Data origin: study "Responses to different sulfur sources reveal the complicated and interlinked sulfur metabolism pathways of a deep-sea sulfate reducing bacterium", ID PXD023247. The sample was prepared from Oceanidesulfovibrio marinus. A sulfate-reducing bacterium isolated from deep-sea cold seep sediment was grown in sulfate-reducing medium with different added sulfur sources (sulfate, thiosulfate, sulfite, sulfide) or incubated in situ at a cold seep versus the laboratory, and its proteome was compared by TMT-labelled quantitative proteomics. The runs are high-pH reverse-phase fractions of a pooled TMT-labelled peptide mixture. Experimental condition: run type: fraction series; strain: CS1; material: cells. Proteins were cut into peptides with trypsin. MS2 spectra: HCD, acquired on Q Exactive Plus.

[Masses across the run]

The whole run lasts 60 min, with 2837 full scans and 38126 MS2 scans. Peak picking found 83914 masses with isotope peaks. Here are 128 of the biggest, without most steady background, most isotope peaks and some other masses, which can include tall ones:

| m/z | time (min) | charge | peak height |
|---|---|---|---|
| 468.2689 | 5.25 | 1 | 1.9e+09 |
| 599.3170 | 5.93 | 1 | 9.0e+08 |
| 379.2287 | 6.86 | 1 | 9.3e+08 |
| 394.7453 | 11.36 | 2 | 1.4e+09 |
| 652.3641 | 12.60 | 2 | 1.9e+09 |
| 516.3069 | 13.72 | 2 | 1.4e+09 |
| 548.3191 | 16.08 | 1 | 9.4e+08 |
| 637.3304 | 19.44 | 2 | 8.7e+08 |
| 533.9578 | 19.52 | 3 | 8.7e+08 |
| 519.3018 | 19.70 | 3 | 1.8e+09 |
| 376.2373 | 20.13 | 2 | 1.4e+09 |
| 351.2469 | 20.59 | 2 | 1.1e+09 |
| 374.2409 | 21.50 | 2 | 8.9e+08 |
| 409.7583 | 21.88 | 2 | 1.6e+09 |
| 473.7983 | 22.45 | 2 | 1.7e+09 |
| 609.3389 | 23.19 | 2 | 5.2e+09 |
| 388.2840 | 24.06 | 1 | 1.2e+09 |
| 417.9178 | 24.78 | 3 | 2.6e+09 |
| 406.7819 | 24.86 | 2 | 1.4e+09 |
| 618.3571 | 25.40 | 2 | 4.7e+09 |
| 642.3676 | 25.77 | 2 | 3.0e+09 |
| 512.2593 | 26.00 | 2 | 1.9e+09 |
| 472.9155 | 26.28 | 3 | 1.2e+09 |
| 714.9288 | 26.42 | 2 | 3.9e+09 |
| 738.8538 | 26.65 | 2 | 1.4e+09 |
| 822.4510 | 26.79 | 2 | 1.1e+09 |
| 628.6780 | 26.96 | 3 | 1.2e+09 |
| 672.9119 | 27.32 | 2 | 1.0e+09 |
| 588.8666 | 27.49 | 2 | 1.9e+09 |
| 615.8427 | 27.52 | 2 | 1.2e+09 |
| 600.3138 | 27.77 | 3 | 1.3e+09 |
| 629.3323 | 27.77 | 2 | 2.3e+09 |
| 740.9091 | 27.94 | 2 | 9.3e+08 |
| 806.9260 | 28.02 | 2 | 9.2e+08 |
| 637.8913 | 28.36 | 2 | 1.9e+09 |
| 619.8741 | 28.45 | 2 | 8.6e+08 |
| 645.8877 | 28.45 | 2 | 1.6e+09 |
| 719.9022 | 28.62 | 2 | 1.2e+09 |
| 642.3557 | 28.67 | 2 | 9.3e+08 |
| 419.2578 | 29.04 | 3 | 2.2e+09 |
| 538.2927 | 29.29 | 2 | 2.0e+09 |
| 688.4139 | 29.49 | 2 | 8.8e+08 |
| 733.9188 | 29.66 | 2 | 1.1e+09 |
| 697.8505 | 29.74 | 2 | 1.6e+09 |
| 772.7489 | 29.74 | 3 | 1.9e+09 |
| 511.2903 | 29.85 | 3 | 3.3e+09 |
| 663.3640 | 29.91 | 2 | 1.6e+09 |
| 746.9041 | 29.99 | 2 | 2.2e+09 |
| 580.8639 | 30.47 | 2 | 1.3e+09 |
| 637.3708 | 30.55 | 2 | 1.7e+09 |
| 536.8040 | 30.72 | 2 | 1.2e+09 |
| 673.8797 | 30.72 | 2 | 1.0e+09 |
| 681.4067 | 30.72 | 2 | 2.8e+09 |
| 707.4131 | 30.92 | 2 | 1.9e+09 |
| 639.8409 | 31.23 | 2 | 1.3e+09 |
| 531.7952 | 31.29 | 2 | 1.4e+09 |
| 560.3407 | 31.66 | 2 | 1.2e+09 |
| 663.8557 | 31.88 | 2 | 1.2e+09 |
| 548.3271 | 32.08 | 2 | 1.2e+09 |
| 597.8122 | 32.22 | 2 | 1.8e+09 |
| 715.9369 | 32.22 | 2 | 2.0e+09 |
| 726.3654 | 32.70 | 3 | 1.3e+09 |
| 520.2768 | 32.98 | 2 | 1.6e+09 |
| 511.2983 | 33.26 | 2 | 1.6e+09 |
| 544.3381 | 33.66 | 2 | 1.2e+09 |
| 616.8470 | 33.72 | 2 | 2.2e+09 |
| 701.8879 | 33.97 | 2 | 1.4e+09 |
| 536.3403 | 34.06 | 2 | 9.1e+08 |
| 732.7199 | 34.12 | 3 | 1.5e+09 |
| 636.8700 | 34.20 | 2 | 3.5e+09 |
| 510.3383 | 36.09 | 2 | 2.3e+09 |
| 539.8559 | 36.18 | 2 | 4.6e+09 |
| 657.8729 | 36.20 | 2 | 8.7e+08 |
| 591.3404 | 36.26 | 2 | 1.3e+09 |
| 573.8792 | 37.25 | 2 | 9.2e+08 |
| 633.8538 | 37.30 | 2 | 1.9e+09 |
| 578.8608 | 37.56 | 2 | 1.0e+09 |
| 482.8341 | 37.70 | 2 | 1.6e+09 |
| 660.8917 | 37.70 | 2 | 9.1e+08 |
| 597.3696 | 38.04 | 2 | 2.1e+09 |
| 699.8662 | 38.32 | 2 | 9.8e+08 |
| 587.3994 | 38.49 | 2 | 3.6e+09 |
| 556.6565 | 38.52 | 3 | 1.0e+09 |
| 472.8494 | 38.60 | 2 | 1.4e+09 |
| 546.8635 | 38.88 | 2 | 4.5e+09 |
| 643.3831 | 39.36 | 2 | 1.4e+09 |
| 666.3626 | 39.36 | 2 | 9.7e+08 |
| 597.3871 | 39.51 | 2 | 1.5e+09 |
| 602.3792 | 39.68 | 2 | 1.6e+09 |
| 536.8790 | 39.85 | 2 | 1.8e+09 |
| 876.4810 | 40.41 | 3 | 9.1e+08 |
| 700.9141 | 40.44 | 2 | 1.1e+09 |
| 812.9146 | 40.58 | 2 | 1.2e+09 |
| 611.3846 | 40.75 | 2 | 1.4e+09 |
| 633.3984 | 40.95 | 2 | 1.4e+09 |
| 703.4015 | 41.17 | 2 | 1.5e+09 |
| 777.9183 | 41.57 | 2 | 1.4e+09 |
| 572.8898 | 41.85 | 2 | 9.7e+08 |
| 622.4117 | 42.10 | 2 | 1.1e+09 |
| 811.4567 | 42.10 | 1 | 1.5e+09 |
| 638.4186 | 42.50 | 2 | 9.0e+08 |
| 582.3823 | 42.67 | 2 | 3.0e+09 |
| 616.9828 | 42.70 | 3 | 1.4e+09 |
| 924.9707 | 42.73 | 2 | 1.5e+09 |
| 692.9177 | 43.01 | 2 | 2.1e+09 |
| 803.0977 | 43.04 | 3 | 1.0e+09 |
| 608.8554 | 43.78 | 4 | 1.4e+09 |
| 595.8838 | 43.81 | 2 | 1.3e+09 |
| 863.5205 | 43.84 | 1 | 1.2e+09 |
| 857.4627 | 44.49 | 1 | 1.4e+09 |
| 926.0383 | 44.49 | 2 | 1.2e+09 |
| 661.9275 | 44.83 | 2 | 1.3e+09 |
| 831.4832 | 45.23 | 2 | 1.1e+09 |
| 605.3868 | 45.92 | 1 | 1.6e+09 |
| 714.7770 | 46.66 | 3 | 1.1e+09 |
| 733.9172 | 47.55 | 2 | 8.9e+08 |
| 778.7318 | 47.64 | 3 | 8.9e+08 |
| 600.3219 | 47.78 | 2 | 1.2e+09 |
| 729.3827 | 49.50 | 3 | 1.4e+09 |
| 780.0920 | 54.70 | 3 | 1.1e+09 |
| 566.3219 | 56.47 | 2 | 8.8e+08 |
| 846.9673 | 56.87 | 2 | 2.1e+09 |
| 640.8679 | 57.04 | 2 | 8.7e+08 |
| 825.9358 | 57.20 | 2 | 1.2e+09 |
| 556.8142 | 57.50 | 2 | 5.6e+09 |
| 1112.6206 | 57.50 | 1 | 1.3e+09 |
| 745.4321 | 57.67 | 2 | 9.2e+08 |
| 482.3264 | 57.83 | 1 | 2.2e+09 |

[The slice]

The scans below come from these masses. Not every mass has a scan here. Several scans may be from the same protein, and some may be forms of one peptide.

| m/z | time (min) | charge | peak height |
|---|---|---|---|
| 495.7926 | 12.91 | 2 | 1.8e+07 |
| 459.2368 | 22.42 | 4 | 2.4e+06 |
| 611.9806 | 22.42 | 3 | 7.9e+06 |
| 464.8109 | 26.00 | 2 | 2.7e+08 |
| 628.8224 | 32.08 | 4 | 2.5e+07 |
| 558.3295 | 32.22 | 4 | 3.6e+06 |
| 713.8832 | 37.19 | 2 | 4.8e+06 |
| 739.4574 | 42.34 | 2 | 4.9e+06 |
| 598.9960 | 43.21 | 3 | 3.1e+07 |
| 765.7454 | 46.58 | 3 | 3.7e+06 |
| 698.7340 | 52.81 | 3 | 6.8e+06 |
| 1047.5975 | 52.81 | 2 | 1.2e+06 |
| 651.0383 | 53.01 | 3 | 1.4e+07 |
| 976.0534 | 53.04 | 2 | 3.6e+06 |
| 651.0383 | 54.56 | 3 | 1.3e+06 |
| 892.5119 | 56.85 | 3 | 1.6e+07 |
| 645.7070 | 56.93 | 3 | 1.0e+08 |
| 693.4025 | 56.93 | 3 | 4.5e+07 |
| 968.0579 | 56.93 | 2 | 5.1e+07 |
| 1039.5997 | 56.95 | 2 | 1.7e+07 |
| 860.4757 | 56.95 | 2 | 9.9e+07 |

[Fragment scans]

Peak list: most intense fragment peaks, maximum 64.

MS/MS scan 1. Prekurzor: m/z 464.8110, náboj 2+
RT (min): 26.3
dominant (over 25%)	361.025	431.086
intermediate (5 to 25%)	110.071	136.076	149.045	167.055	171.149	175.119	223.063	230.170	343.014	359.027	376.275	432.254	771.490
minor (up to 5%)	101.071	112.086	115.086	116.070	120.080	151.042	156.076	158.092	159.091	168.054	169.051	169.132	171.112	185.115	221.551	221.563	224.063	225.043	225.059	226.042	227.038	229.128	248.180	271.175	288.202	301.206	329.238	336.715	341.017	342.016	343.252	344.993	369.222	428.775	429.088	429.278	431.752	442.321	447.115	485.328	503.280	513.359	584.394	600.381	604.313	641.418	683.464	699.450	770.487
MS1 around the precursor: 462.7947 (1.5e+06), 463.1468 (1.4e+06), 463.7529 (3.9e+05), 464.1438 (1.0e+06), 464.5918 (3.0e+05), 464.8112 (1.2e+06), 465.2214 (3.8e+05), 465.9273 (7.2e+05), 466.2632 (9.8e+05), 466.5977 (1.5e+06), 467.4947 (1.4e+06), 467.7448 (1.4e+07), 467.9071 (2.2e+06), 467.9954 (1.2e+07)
Rank 1: (tmt)-VLAGLAR
Est. probability: 65%
Lower-ranked matches: n/a
What each peak is: 175.119 = y1, 600.381 = y6, 329.238 = b1, 442.321 = b2, 513.359 = b3, 683.464 = b5, 158.092 = y1-NH3, 229.128 = y2-NH3, 112.086 = Imm-R-NH3, 230.170 = tag ion

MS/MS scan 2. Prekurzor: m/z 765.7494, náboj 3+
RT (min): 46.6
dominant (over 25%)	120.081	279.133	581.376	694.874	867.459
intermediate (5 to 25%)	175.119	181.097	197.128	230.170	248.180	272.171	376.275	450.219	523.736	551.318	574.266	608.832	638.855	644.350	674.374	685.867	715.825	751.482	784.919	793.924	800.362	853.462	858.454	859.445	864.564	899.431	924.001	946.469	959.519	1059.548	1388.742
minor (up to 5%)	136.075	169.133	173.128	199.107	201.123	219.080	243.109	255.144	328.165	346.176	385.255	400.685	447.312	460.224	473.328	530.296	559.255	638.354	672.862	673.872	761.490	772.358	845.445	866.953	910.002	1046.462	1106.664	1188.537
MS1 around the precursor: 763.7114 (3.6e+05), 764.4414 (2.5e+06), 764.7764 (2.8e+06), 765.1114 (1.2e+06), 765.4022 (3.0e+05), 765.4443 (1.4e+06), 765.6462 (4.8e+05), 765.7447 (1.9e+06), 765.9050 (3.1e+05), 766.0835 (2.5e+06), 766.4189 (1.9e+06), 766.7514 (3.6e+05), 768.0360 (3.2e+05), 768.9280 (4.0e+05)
Rank 1: (tmt)-DDNPEVM(ox)AANQLGIPVIPR picked at isotope +1
Est. probability: 90%
Lower-ranked matches: n/a
What each peak is: 175.119 = y1, 272.171 = y2, 385.255 = y3, 581.376 = y5, 751.482 = y7, 864.564 = y8, 1106.664 = y10, 460.224 = b2, 574.266 = b3, 800.362 = b5, 899.431 = b6, 1046.462 = b7, 1188.537 = b9, 255.144 = y2-NH3, 230.170 = tag ion

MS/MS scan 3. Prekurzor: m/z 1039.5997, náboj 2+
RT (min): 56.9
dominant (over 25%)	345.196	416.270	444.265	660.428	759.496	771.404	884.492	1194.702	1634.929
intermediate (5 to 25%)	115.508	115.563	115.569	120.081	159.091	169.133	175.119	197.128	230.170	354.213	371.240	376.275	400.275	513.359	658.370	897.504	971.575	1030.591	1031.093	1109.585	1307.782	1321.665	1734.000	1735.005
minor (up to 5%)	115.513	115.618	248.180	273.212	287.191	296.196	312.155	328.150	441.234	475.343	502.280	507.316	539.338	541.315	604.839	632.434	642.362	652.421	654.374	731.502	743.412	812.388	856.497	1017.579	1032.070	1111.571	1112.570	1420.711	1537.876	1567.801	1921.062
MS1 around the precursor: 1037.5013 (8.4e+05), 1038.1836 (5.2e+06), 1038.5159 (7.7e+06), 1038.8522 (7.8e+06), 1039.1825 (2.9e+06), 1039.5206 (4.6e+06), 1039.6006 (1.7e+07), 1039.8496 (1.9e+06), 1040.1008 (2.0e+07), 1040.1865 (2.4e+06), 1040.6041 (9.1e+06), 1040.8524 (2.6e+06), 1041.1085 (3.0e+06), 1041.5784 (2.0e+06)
Rank 1: (tmt)-DVPTELPGGLVLGVMPVR
Est. probability: 99%
Lower-ranked matches: n/a
What each peak is: 175.119 = y1, 371.240 = y3, 502.280 = y4, 658.370 = y6, 1194.702 = y12, 1307.782 = y13, 1537.876 = y15, 1634.929 = y16, 1734.000 = y17, 345.196 = b1, 444.265 = b2, 541.315 = b3, 642.362 = b4, 771.404 = b5, 884.492 = b6, 354.213 = y3-NH3, 416.270 = a2, 743.412 = a5, 856.497 = a6, 1030.591 = precursor-H2O²⁺, 169.133 = internal-VP-CO, 197.128 = internal-VP, 328.150 = internal-PTE, 441.234 = internal-PTEL, 230.170 = tag ion, 1031.093 = precursor-H2O²⁺+i, 1735.005 = y17+i

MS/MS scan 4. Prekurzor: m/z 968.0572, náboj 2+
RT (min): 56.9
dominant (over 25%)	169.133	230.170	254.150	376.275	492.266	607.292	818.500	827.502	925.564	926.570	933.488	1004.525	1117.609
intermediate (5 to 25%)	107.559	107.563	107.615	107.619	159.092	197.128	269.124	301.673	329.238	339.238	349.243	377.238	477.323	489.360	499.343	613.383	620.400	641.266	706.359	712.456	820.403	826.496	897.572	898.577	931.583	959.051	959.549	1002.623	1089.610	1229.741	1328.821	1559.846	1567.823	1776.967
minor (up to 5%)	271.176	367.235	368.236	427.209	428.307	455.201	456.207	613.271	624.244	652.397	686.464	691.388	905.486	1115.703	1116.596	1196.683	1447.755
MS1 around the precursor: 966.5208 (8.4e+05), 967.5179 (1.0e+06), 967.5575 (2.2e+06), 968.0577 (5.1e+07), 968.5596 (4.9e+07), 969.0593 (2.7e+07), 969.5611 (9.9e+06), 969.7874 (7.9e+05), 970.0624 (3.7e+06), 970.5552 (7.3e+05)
Rank 1: (tmt)-FDDVNLALPTMLK(tmt)
Est. probability: 99%
Lower-ranked matches: n/a
What each peak is: 376.275 = y1, 489.360 = y2, 620.400 = y3, 818.500 = y5, 931.583 = y6, 1002.623 = y7, 1115.703 = y8, 1229.741 = y9, 1328.821 = y10, 377.238 = b1, 492.266 = b2, 607.292 = b3, 706.359 = b4, 820.403 = b5, 933.488 = b6, 1004.525 = b7, 1117.609 = b8, 1559.846 = b12, 349.243 = a1, 905.486 = a6, 1089.610 = a8, 959.051 = precursor-H2O²⁺, 959.549 = precursor-NH3²⁺, 230.170 = tag ion

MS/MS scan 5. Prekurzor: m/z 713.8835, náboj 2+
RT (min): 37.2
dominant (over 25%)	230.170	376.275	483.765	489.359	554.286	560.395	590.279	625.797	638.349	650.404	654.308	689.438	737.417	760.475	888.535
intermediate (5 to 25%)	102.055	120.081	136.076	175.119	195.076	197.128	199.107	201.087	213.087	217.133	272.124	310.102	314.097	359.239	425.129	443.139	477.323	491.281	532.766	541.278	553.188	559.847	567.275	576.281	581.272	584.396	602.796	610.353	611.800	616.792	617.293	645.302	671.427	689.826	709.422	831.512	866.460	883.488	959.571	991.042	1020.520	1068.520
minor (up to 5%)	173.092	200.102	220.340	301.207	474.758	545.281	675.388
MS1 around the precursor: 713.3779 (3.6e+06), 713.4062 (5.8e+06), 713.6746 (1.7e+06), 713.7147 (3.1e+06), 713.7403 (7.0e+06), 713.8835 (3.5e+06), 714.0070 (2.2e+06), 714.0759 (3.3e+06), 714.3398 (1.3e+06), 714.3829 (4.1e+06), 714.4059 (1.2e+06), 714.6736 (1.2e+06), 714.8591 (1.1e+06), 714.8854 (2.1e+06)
Rank 1: unknown

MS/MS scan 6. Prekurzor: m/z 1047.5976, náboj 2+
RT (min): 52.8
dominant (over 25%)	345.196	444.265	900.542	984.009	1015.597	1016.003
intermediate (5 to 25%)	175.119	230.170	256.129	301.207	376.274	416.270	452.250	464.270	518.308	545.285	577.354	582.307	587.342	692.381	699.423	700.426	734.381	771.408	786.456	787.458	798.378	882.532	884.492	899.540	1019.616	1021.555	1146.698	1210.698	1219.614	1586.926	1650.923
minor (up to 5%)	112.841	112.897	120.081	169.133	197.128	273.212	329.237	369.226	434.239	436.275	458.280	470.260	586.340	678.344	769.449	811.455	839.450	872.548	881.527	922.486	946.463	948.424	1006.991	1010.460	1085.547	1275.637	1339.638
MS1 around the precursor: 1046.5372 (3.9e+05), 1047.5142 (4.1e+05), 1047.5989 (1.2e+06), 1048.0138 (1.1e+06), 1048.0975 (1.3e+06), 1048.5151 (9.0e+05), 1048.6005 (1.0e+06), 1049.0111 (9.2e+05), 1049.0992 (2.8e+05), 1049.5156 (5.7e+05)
Relative to scan 3, the neutral mass is about 16.00 Da heavier. The peaks in common include that scan's b1, b2, b5, b6 and y1. Moved by the same mass: that scan's y12 to 1210.698, y16 to 1650.923.
Rank 1: (tmt)-DVPTELPGGLVLGVM(ox)PVR
Est. probability: 90%
Lower-ranked matches: n/a
What each peak is: 175.119 = y1, 1210.698 = y12, 1650.923 = y16, 345.196 = b1, 444.265 = b2, 771.408 = b5, 884.492 = b6, 1146.698 = y12-CH4SO, 1586.926 = y16-CH4SO, 416.270 = a2, 1015.597 = precursor-CH4SO²⁺, 230.170 = tag ion

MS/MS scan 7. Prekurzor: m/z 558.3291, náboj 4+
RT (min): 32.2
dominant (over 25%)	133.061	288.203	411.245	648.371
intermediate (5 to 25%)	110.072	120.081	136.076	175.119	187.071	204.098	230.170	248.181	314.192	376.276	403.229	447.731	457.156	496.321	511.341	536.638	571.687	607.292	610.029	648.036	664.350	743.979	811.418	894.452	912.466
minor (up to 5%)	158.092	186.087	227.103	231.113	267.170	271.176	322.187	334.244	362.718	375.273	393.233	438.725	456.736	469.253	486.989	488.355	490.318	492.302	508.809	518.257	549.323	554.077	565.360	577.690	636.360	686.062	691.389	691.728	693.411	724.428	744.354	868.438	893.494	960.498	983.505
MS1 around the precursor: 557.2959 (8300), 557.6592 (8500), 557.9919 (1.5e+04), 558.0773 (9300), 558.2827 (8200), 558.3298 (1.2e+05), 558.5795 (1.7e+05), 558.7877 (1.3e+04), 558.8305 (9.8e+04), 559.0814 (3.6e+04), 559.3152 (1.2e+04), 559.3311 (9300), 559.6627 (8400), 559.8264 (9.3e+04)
Rank 1: (tmt)-RPVLTYGLK(tmt)PEN(deam)DLR
Est. probability: 98%
Lower-ranked matches: n/a
What each peak is: 175.119 = y1, 288.203 = y2, 403.229 = y3, 518.257 = y4, 744.354 = y6, 636.360 = y9²⁺, 508.809 = b7²⁺, 743.979 = b9²⁺, 496.321 = b9³⁺, 571.687 = b11³⁺, 610.029 = b12³⁺, 648.371 = b13³⁺, 686.062 = b14³⁺, 158.092 = y1-NH3, 271.176 = y2-NH3, 554.077 = precursor-NH3⁴⁺, 227.103 = internal-PE, 457.156 = internal-PEN(deam)D, 136.076 = Imm-Y, 230.170 = tag ion

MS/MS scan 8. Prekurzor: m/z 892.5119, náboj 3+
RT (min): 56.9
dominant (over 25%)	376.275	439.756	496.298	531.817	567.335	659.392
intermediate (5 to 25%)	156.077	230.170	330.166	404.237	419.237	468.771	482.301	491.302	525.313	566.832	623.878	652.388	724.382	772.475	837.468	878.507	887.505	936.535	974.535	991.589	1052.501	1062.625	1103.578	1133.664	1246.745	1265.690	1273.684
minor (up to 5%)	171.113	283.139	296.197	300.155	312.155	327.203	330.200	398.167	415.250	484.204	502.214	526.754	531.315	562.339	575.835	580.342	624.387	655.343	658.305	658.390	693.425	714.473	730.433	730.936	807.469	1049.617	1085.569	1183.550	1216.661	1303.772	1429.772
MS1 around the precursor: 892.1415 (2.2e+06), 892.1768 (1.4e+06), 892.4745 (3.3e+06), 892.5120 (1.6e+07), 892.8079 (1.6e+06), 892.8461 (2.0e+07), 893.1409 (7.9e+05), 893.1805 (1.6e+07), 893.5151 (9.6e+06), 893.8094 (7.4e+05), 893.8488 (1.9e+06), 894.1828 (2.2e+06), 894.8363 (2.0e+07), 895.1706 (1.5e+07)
Rank 1: (tmt)-HNVLNALAAIGVGLESDIPADK(tmt)
Est. probability: 99%
Lower-ranked matches: n/a
What each peak is: 376.275 = y1, 491.302 = y2, 562.339 = y3, 659.392 = y4, 330.200 = y4²⁺, 772.475 = y5, 887.505 = y6, 974.535 = y7, 1103.578 = y8, 1216.661 = y9, 1273.684 = y10, 1429.772 = y12, 580.342 = b3, 693.425 = b4, 807.469 = b5, 404.237 = b5²⁺, 878.507 = b6, 439.756 = b6²⁺, 991.589 = b7, 496.298 = b7²⁺, 1062.625 = b8, 531.817 = b8²⁺, 1133.664 = b9, 567.335 = b9²⁺, 1246.745 = b10, 623.878 = b10²⁺, 1303.772 = b11, 652.388 = b11²⁺, 730.433 = b13²⁺, 1085.569 = y8-H2O, 171.113 = internal-IG, 300.155 = internal-GLE, 312.155 = internal-LES-H2O, 327.203 = internal-NVL, 330.166 = internal-LES, 230.170 = tag ion, 730.936 = b13²⁺+i

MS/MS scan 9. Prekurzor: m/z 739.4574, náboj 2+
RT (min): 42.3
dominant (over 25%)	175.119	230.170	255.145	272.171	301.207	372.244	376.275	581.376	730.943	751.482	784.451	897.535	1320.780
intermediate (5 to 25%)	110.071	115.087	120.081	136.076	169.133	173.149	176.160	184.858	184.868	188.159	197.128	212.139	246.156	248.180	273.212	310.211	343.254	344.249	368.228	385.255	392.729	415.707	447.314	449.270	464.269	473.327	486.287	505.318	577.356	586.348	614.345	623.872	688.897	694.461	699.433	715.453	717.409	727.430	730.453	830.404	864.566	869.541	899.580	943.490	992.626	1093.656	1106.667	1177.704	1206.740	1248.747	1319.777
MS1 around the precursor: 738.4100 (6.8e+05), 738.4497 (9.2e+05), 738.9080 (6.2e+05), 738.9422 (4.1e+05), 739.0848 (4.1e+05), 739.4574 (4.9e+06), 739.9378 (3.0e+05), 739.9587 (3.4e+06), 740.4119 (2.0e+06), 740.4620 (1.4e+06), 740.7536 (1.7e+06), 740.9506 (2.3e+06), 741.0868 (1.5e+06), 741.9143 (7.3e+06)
Rank 1: (tmt)-AANQLGIPVIPR
Est. probability: 99%
Lower-ranked matches: n/a
What each peak is: 175.119 = y1, 272.171 = y2, 385.255 = y3, 581.376 = y5, 694.461 = y6, 751.482 = y7, 864.566 = y8, 992.626 = y9, 1106.667 = y10, 1177.704 = y11, 301.207 = b1, 372.244 = b2, 486.287 = b3, 614.345 = b4, 727.430 = b5, 784.451 = b6, 897.535 = b7, 1093.656 = b9, 1206.740 = b10, 255.145 = y2-NH3, 368.228 = y3-NH3, 273.212 = a1, 344.249 = a2, 586.348 = a4, 699.433 = a5, 869.541 = a7, 730.453 = precursor-H2O²⁺, 730.943 = precursor-NH3²⁺, 169.133 = internal-PV-CO, 197.128 = internal-PV, 310.211 = internal-IPV, 230.170 = tag ion

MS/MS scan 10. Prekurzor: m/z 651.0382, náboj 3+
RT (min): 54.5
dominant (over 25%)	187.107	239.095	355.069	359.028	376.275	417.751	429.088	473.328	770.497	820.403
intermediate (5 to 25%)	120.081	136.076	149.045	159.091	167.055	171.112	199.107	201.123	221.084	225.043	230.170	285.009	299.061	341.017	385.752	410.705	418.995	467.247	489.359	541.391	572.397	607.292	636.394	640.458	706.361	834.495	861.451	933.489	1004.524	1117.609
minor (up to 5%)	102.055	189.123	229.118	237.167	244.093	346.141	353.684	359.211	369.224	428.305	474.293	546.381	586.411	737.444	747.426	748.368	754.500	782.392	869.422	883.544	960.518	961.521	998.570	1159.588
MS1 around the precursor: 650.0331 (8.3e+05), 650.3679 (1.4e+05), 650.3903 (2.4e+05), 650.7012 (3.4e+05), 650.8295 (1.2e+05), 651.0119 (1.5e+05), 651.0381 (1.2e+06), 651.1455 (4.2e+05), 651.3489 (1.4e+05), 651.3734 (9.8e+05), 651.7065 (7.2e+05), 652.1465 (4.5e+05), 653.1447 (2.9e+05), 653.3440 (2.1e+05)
Against scan 4, this peptide measures about 15.99 Da heavier. Recurring here: scan 4's b3, b4, b5, b6, b7, b8, y1 and y2. Shifted by that mass: that scan's y3 to 636.394, y5 to 834.495.
Rank 1: (tmt)-FDDVNLALPTM(ox)LK(tmt)
Est. probability: 99%
Lower-ranked matches: n/a
What each peak is: 376.275 = y1, 489.359 = y2, 636.394 = y3, 737.444 = y4, 369.224 = y4²⁺, 834.495 = y5, 417.751 = y5²⁺, 474.293 = y6²⁺, 607.292 = b3, 706.361 = b4, 820.403 = b5, 933.489 = b6, 1004.524 = b7, 1117.609 = b8, 572.397 = y3-CH4SO, 770.497 = y5-CH4SO, 385.752 = y5-CH4SO²⁺, 346.141 = internal-PTM(ox), 120.081 = Imm-F, 230.170 = tag ion
Probable second peptide in the scan: (tmt)-VVLVNEDLGL, charge 2, m/z 650.39; its peaks: 189.123 = y2, 428.305 = b2, 541.391 = b3, 640.458 = b4, 754.500 = b5, 883.544 = b6, 998.570 = b7

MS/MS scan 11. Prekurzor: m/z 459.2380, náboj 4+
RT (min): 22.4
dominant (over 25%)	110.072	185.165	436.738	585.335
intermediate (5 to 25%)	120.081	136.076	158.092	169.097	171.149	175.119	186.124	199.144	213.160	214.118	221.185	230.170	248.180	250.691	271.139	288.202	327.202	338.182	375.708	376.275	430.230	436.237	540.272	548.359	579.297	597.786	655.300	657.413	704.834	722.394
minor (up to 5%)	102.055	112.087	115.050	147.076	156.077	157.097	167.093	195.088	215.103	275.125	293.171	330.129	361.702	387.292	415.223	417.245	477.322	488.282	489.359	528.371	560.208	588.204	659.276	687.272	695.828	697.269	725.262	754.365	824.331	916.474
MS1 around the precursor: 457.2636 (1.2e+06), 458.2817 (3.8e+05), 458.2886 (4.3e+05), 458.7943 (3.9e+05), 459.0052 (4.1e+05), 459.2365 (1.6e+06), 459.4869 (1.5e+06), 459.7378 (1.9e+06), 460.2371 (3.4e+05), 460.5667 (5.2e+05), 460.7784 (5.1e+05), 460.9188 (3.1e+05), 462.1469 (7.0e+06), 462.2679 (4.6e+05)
Rank 1: GGVLVVDDYGHHPAEIR
Est. probability: 99%
Lower-ranked matches: n/a
What each peak is: 175.119 = y1, 288.202 = y2, 417.245 = y3, 488.282 = y4, 585.335 = y5, 293.171 = y5²⁺, 722.394 = y6, 361.702 = y6²⁺, 430.230 = y7²⁺, 916.474 = y8, 540.272 = y9²⁺, 597.786 = y10²⁺, 655.300 = y11²⁺, 704.834 = y12²⁺, 754.365 = y13²⁺, 115.050 = b2, 214.118 = b3, 327.202 = b4, 158.092 = y1-NH3, 695.828 = y12-H2O²⁺, 186.124 = a3, 157.097 = internal-GV, 167.093 = internal-GH-CO, 169.097 = internal-PA, 171.149 = internal-VV-CO, 185.165 = internal-VL-CO, 195.088 = internal-GH, 199.144 = internal-VV, 213.160 = internal-VL, 215.103 = internal-VD, 275.125 = internal-HH, 330.129 = internal-VDD, 102.055 = Imm-E, 110.072 = Imm-H, 112.087 = Imm-R-NH3, 136.076 = Imm-Y

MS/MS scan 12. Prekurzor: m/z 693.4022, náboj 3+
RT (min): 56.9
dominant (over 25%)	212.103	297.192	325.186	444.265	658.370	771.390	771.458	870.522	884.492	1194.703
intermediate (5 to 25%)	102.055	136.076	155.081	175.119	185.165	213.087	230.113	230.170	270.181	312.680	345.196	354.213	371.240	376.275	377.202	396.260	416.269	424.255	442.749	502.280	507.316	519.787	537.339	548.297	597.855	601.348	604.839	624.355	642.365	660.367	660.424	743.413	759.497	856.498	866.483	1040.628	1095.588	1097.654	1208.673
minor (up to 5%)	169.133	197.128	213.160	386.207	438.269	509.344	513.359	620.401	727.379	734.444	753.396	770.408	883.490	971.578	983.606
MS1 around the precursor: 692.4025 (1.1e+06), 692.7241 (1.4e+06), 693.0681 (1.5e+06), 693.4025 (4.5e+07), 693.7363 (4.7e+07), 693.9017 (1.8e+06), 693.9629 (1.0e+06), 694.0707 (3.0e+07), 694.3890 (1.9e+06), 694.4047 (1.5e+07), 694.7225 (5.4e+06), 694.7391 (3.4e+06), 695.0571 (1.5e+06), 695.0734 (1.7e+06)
Same neutral mass as scan 3, at another charge and at about the same time. The peaks in common include that scan's b2, b4, b6, y1, y3, y4, y6 and y12.
Rank 1: (tmt)-DVPTELPGGLVLGVMPVR
Est. probability: 99%
Lower-ranked matches: n/a
What each peak is: 175.119 = y1, 371.240 = y3, 502.280 = y4, 601.348 = y5, 658.370 = y6, 771.458 = y7, 870.522 = y8, 983.606 = y9, 1040.628 = y10, 1097.654 = y11, 1194.703 = y12, 597.855 = y12²⁺, 345.196 = b1, 444.265 = b2, 642.365 = b4, 884.492 = b6, 1095.588 = b9, 1208.673 = b10, 354.213 = y3-NH3, 624.355 = b4-H2O, 753.396 = b5-H2O, 866.483 = b6-H2O, 416.269 = a2, 856.498 = a6, 155.081 = internal-PG, 169.133 = internal-VP-CO, 185.165 = internal-LV-CO, 197.128 = internal-VP, 212.103 = internal-PGG, 213.160 = internal-LV, 270.181 = internal-GLV, 325.186 = internal-LPGG, 424.255 = internal-PGGLV, 537.339 = internal-PGGLVL, 102.055 = Imm-E, 230.170 = tag ion

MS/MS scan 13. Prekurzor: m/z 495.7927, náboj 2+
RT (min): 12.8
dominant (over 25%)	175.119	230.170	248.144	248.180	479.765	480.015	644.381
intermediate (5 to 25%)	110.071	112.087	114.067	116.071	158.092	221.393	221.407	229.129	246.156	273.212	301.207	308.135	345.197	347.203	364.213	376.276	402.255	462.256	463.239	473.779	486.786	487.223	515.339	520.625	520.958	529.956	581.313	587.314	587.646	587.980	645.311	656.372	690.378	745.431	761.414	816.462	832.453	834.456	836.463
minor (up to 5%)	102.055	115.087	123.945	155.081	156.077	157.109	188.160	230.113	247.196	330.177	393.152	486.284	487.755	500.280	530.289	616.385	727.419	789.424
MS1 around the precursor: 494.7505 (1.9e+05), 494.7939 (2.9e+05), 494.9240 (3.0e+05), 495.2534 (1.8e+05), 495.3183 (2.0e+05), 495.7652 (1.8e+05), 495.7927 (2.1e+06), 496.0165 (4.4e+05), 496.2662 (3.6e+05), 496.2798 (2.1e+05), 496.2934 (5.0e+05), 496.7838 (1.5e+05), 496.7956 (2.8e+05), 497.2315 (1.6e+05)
Rank 1: (tmt)-ATIETAR
Est. probability: 85%
Lower-ranked matches: n/a
What each peak is: 175.119 = y1, 246.156 = y2, 347.203 = y3, 690.378 = y6, 301.207 = b1, 402.255 = b2, 515.339 = b3, 644.381 = b4, 745.431 = b5, 816.462 = b6, 157.109 = y1-H2O, 158.092 = y1-NH3, 229.129 = y2-NH3, 330.177 = y3-NH3, 230.113 = y4-NH3²⁺, 727.419 = b5-H2O, 273.212 = a1, 616.385 = a4, 486.786 = precursor-H2O²⁺, 102.055 = Imm-E, 112.087 = Imm-R-NH3, 230.170 = tag ion

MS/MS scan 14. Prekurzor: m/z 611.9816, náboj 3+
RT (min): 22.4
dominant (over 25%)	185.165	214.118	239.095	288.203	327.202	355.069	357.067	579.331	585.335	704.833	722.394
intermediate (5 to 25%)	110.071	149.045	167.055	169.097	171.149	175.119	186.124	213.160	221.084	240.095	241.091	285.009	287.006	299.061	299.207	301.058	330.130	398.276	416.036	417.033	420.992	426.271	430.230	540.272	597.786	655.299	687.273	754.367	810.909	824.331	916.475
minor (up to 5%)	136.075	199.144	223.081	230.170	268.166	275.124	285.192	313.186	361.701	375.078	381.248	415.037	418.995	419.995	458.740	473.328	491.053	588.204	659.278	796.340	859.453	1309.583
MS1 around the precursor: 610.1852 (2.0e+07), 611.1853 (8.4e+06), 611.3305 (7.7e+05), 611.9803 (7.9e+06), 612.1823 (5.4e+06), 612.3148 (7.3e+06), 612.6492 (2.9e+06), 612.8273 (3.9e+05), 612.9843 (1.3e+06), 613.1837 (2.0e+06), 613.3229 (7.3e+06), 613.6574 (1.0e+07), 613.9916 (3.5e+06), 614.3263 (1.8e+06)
The same neutral mass as scan 11, in a different charge state and at about the same time. Recurring here: that scan's y6²⁺, y7²⁺, y8, y9²⁺, y10²⁺, y11²⁺, y12²⁺ and y13²⁺.
Rank 1: GGVLVVDDYGHHPAEIR
Est. probability: 99%
Lower-ranked matches: n/a
What each peak is: 175.119 = y1, 288.203 = y2, 585.335 = y5, 722.394 = y6, 361.701 = y6²⁺, 859.453 = y7, 430.230 = y7²⁺, 916.475 = y8, 458.740 = y8²⁺, 540.272 = y9²⁺, 597.786 = y10²⁺, 1309.583 = y11, 655.299 = y11²⁺, 704.833 = y12²⁺, 754.367 = y13²⁺, 810.909 = y14²⁺, 214.118 = b3, 327.202 = b4, 426.271 = b5, 186.124 = a3, 299.207 = a4, 398.276 = a5, 169.097 = internal-PA, 171.149 = internal-VV-CO, 185.165 = internal-VL-CO, 199.144 = internal-VV, 213.160 = internal-VL, 275.124 = internal-HH, 330.130 = internal-VDD, 110.071 = Imm-H, 136.075 = Imm-Y

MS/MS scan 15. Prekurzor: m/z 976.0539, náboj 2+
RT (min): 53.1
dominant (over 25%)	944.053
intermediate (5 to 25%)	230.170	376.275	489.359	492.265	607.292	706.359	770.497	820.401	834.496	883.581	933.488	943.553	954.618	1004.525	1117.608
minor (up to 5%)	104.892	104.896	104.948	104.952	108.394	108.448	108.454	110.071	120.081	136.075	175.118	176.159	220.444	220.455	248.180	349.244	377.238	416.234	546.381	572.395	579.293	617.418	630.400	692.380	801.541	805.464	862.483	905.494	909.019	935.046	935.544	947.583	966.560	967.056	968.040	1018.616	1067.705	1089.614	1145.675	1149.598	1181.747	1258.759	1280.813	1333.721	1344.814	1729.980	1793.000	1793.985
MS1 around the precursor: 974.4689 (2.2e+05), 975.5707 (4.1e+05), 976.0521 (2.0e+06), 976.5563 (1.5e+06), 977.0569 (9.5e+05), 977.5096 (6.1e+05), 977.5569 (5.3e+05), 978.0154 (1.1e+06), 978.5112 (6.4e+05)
The same neutral mass as scan 10, at another charge. The peaks in common include that scan's b4, b5, b6, b7, b8, y1, y2 and y5.
Rank 1: (tmt)-FDDVNLALPTM(ox)LK(tmt)
Est. probability: 99%
Lower-ranked matches: n/a
What each peak is: 376.275 = y1, 489.359 = y2, 834.496 = y5, 947.583 = y6, 1018.616 = y7, 1344.814 = y10, 377.238 = b1, 492.265 = b2, 607.292 = b3, 706.359 = b4, 820.401 = b5, 933.488 = b6, 1004.525 = b7, 1117.608 = b8, 572.395 = y3-CH4SO, 770.497 = y5-CH4SO, 883.581 = y6-CH4SO, 954.618 = y7-CH4SO, 1067.705 = y8-CH4SO, 1181.747 = y9-CH4SO, 1280.813 = y10-CH4SO, 349.244 = a1, 579.293 = a3, 905.494 = a6, 1089.614 = a8, 944.053 = precursor-CH4SO²⁺, 967.056 = precursor-H2O²⁺, 120.081 = Imm-F, 230.170 = tag ion
Probable second peptide in the scan: (tmt)-GEYLLGTADALGALK(tmt), charge 2, m/z 975.57; its peaks: 416.234 = b2, 617.418 = y4, 692.380 = b4, 801.541 = y6, 805.464 = b5, 862.483 = b6, 1145.675 = y10, 1149.598 = b9, 1258.759 = y11, 1333.721 = b11

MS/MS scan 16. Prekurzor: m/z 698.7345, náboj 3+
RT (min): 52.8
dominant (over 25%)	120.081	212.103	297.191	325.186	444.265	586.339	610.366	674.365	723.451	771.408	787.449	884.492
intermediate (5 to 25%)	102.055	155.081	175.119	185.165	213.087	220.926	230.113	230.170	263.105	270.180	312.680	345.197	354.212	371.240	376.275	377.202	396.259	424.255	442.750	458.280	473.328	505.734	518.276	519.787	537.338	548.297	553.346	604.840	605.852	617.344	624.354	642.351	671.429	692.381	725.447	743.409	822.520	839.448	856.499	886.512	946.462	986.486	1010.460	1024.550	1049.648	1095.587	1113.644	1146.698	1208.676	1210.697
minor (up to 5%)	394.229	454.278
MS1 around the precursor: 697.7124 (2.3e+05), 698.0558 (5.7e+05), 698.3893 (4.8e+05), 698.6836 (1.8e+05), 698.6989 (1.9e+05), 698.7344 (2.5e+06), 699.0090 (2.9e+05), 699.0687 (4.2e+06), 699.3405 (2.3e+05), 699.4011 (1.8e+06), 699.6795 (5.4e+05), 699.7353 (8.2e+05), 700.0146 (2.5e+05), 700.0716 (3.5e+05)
The same neutral mass as scan 6, at another charge and at about the same time. Shared peaks include that scan's b1, b2, b5, b6, y1 and y12.
Rank 1: (tmt)-DVPTELPGGLVLGVM(ox)PVR
Est. probability: 99%
Lower-ranked matches: n/a
What each peak is: 175.119 = y1, 371.240 = y3, 518.276 = y4, 617.344 = y5, 674.365 = y6, 787.449 = y7, 394.229 = y7²⁺, 886.512 = y8, 1113.644 = y11, 1210.697 = y12, 605.852 = y12²⁺, 345.197 = b1, 444.265 = b2, 771.408 = b5, 884.492 = b6, 1095.587 = b9, 1208.676 = b10, 354.212 = y3-NH3, 454.278 = y4-CH4SO, 553.346 = y5-CH4SO, 610.366 = y6-CH4SO, 723.451 = y7-CH4SO, 822.520 = y8-CH4SO, 1049.648 = y11-CH4SO, 1146.698 = y12-CH4SO, 624.354 = b4-H2O, 743.409 = a5, 856.499 = a6, 155.081 = internal-PG, 212.103 = internal-PGG, 270.180 = internal-GLV, 325.186 = internal-LPGG, 424.255 = internal-PGGLV, 537.338 = internal-PGGLVL, 102.055 = Imm-E, 230.170 = tag ion
Probable second peptide in the scan: (tmt)-AYIDFM(ox)VPDTDLM(ox)FR, charge 3, m/z 699.01; its peaks: 692.381 = b4, 839.448 = b5, 986.486 = b6, 1010.460 = y8

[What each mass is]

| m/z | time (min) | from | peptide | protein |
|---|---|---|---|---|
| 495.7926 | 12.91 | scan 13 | (tmt)-ATIETAR | murC |
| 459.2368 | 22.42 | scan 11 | GGVLVVDDYGHHPAEIR | murC |
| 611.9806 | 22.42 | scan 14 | GGVLVVDDYGHHPAEIR | murC |
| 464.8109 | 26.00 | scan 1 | (tmt)-VLAGLAR (uncertain) | murC, if the peptide is right |
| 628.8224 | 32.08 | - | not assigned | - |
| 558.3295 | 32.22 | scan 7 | (tmt)-RPVLTYGLK(tmt)PEN(deam)DLR | murC |
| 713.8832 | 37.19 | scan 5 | not assigned | - |
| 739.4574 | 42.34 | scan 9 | (tmt)-AANQLGIPVIPR | murC |
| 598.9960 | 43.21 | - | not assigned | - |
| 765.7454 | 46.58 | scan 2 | (tmt)-DDNPEVM(ox)AANQLGIPVIPR picked at isotope +1 | murC |
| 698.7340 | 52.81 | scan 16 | (tmt)-DVPTELPGGLVLGVM(ox)PVR | hemC |
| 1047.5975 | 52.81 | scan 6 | (tmt)-DVPTELPGGLVLGVM(ox)PVR | hemC |
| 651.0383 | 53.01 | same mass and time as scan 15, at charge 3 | (tmt)-FDDVNLALPTM(ox)LK(tmt) | murC |
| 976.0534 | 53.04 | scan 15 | (tmt)-FDDVNLALPTM(ox)LK(tmt) | murC |
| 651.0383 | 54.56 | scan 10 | (tmt)-FDDVNLALPTM(ox)LK(tmt) | murC |
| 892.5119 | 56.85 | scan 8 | (tmt)-HNVLNALAAIGVGLESDIPADK(tmt) | murC |
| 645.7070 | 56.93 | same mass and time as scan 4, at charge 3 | (tmt)-FDDVNLALPTMLK(tmt) | murC |
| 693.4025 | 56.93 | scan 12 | (tmt)-DVPTELPGGLVLGVMPVR | hemC |
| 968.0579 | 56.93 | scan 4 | (tmt)-FDDVNLALPTMLK(tmt) | murC |
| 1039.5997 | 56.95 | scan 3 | (tmt)-DVPTELPGGLVLGVMPVR | hemC |
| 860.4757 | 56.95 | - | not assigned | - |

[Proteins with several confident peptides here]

- Scans 2, 4, 7, 8, 9, 10, 11, 13, 14 and 15: 7 peptides of UDP-N-acetylmuramate--L-alanine ligase (murC, A0ABX6NFP6). These scans cover residues 77-95, 231-245, 277-298, 320-343 and 419-431 of its 454 residues. Scan 1 may belong here too.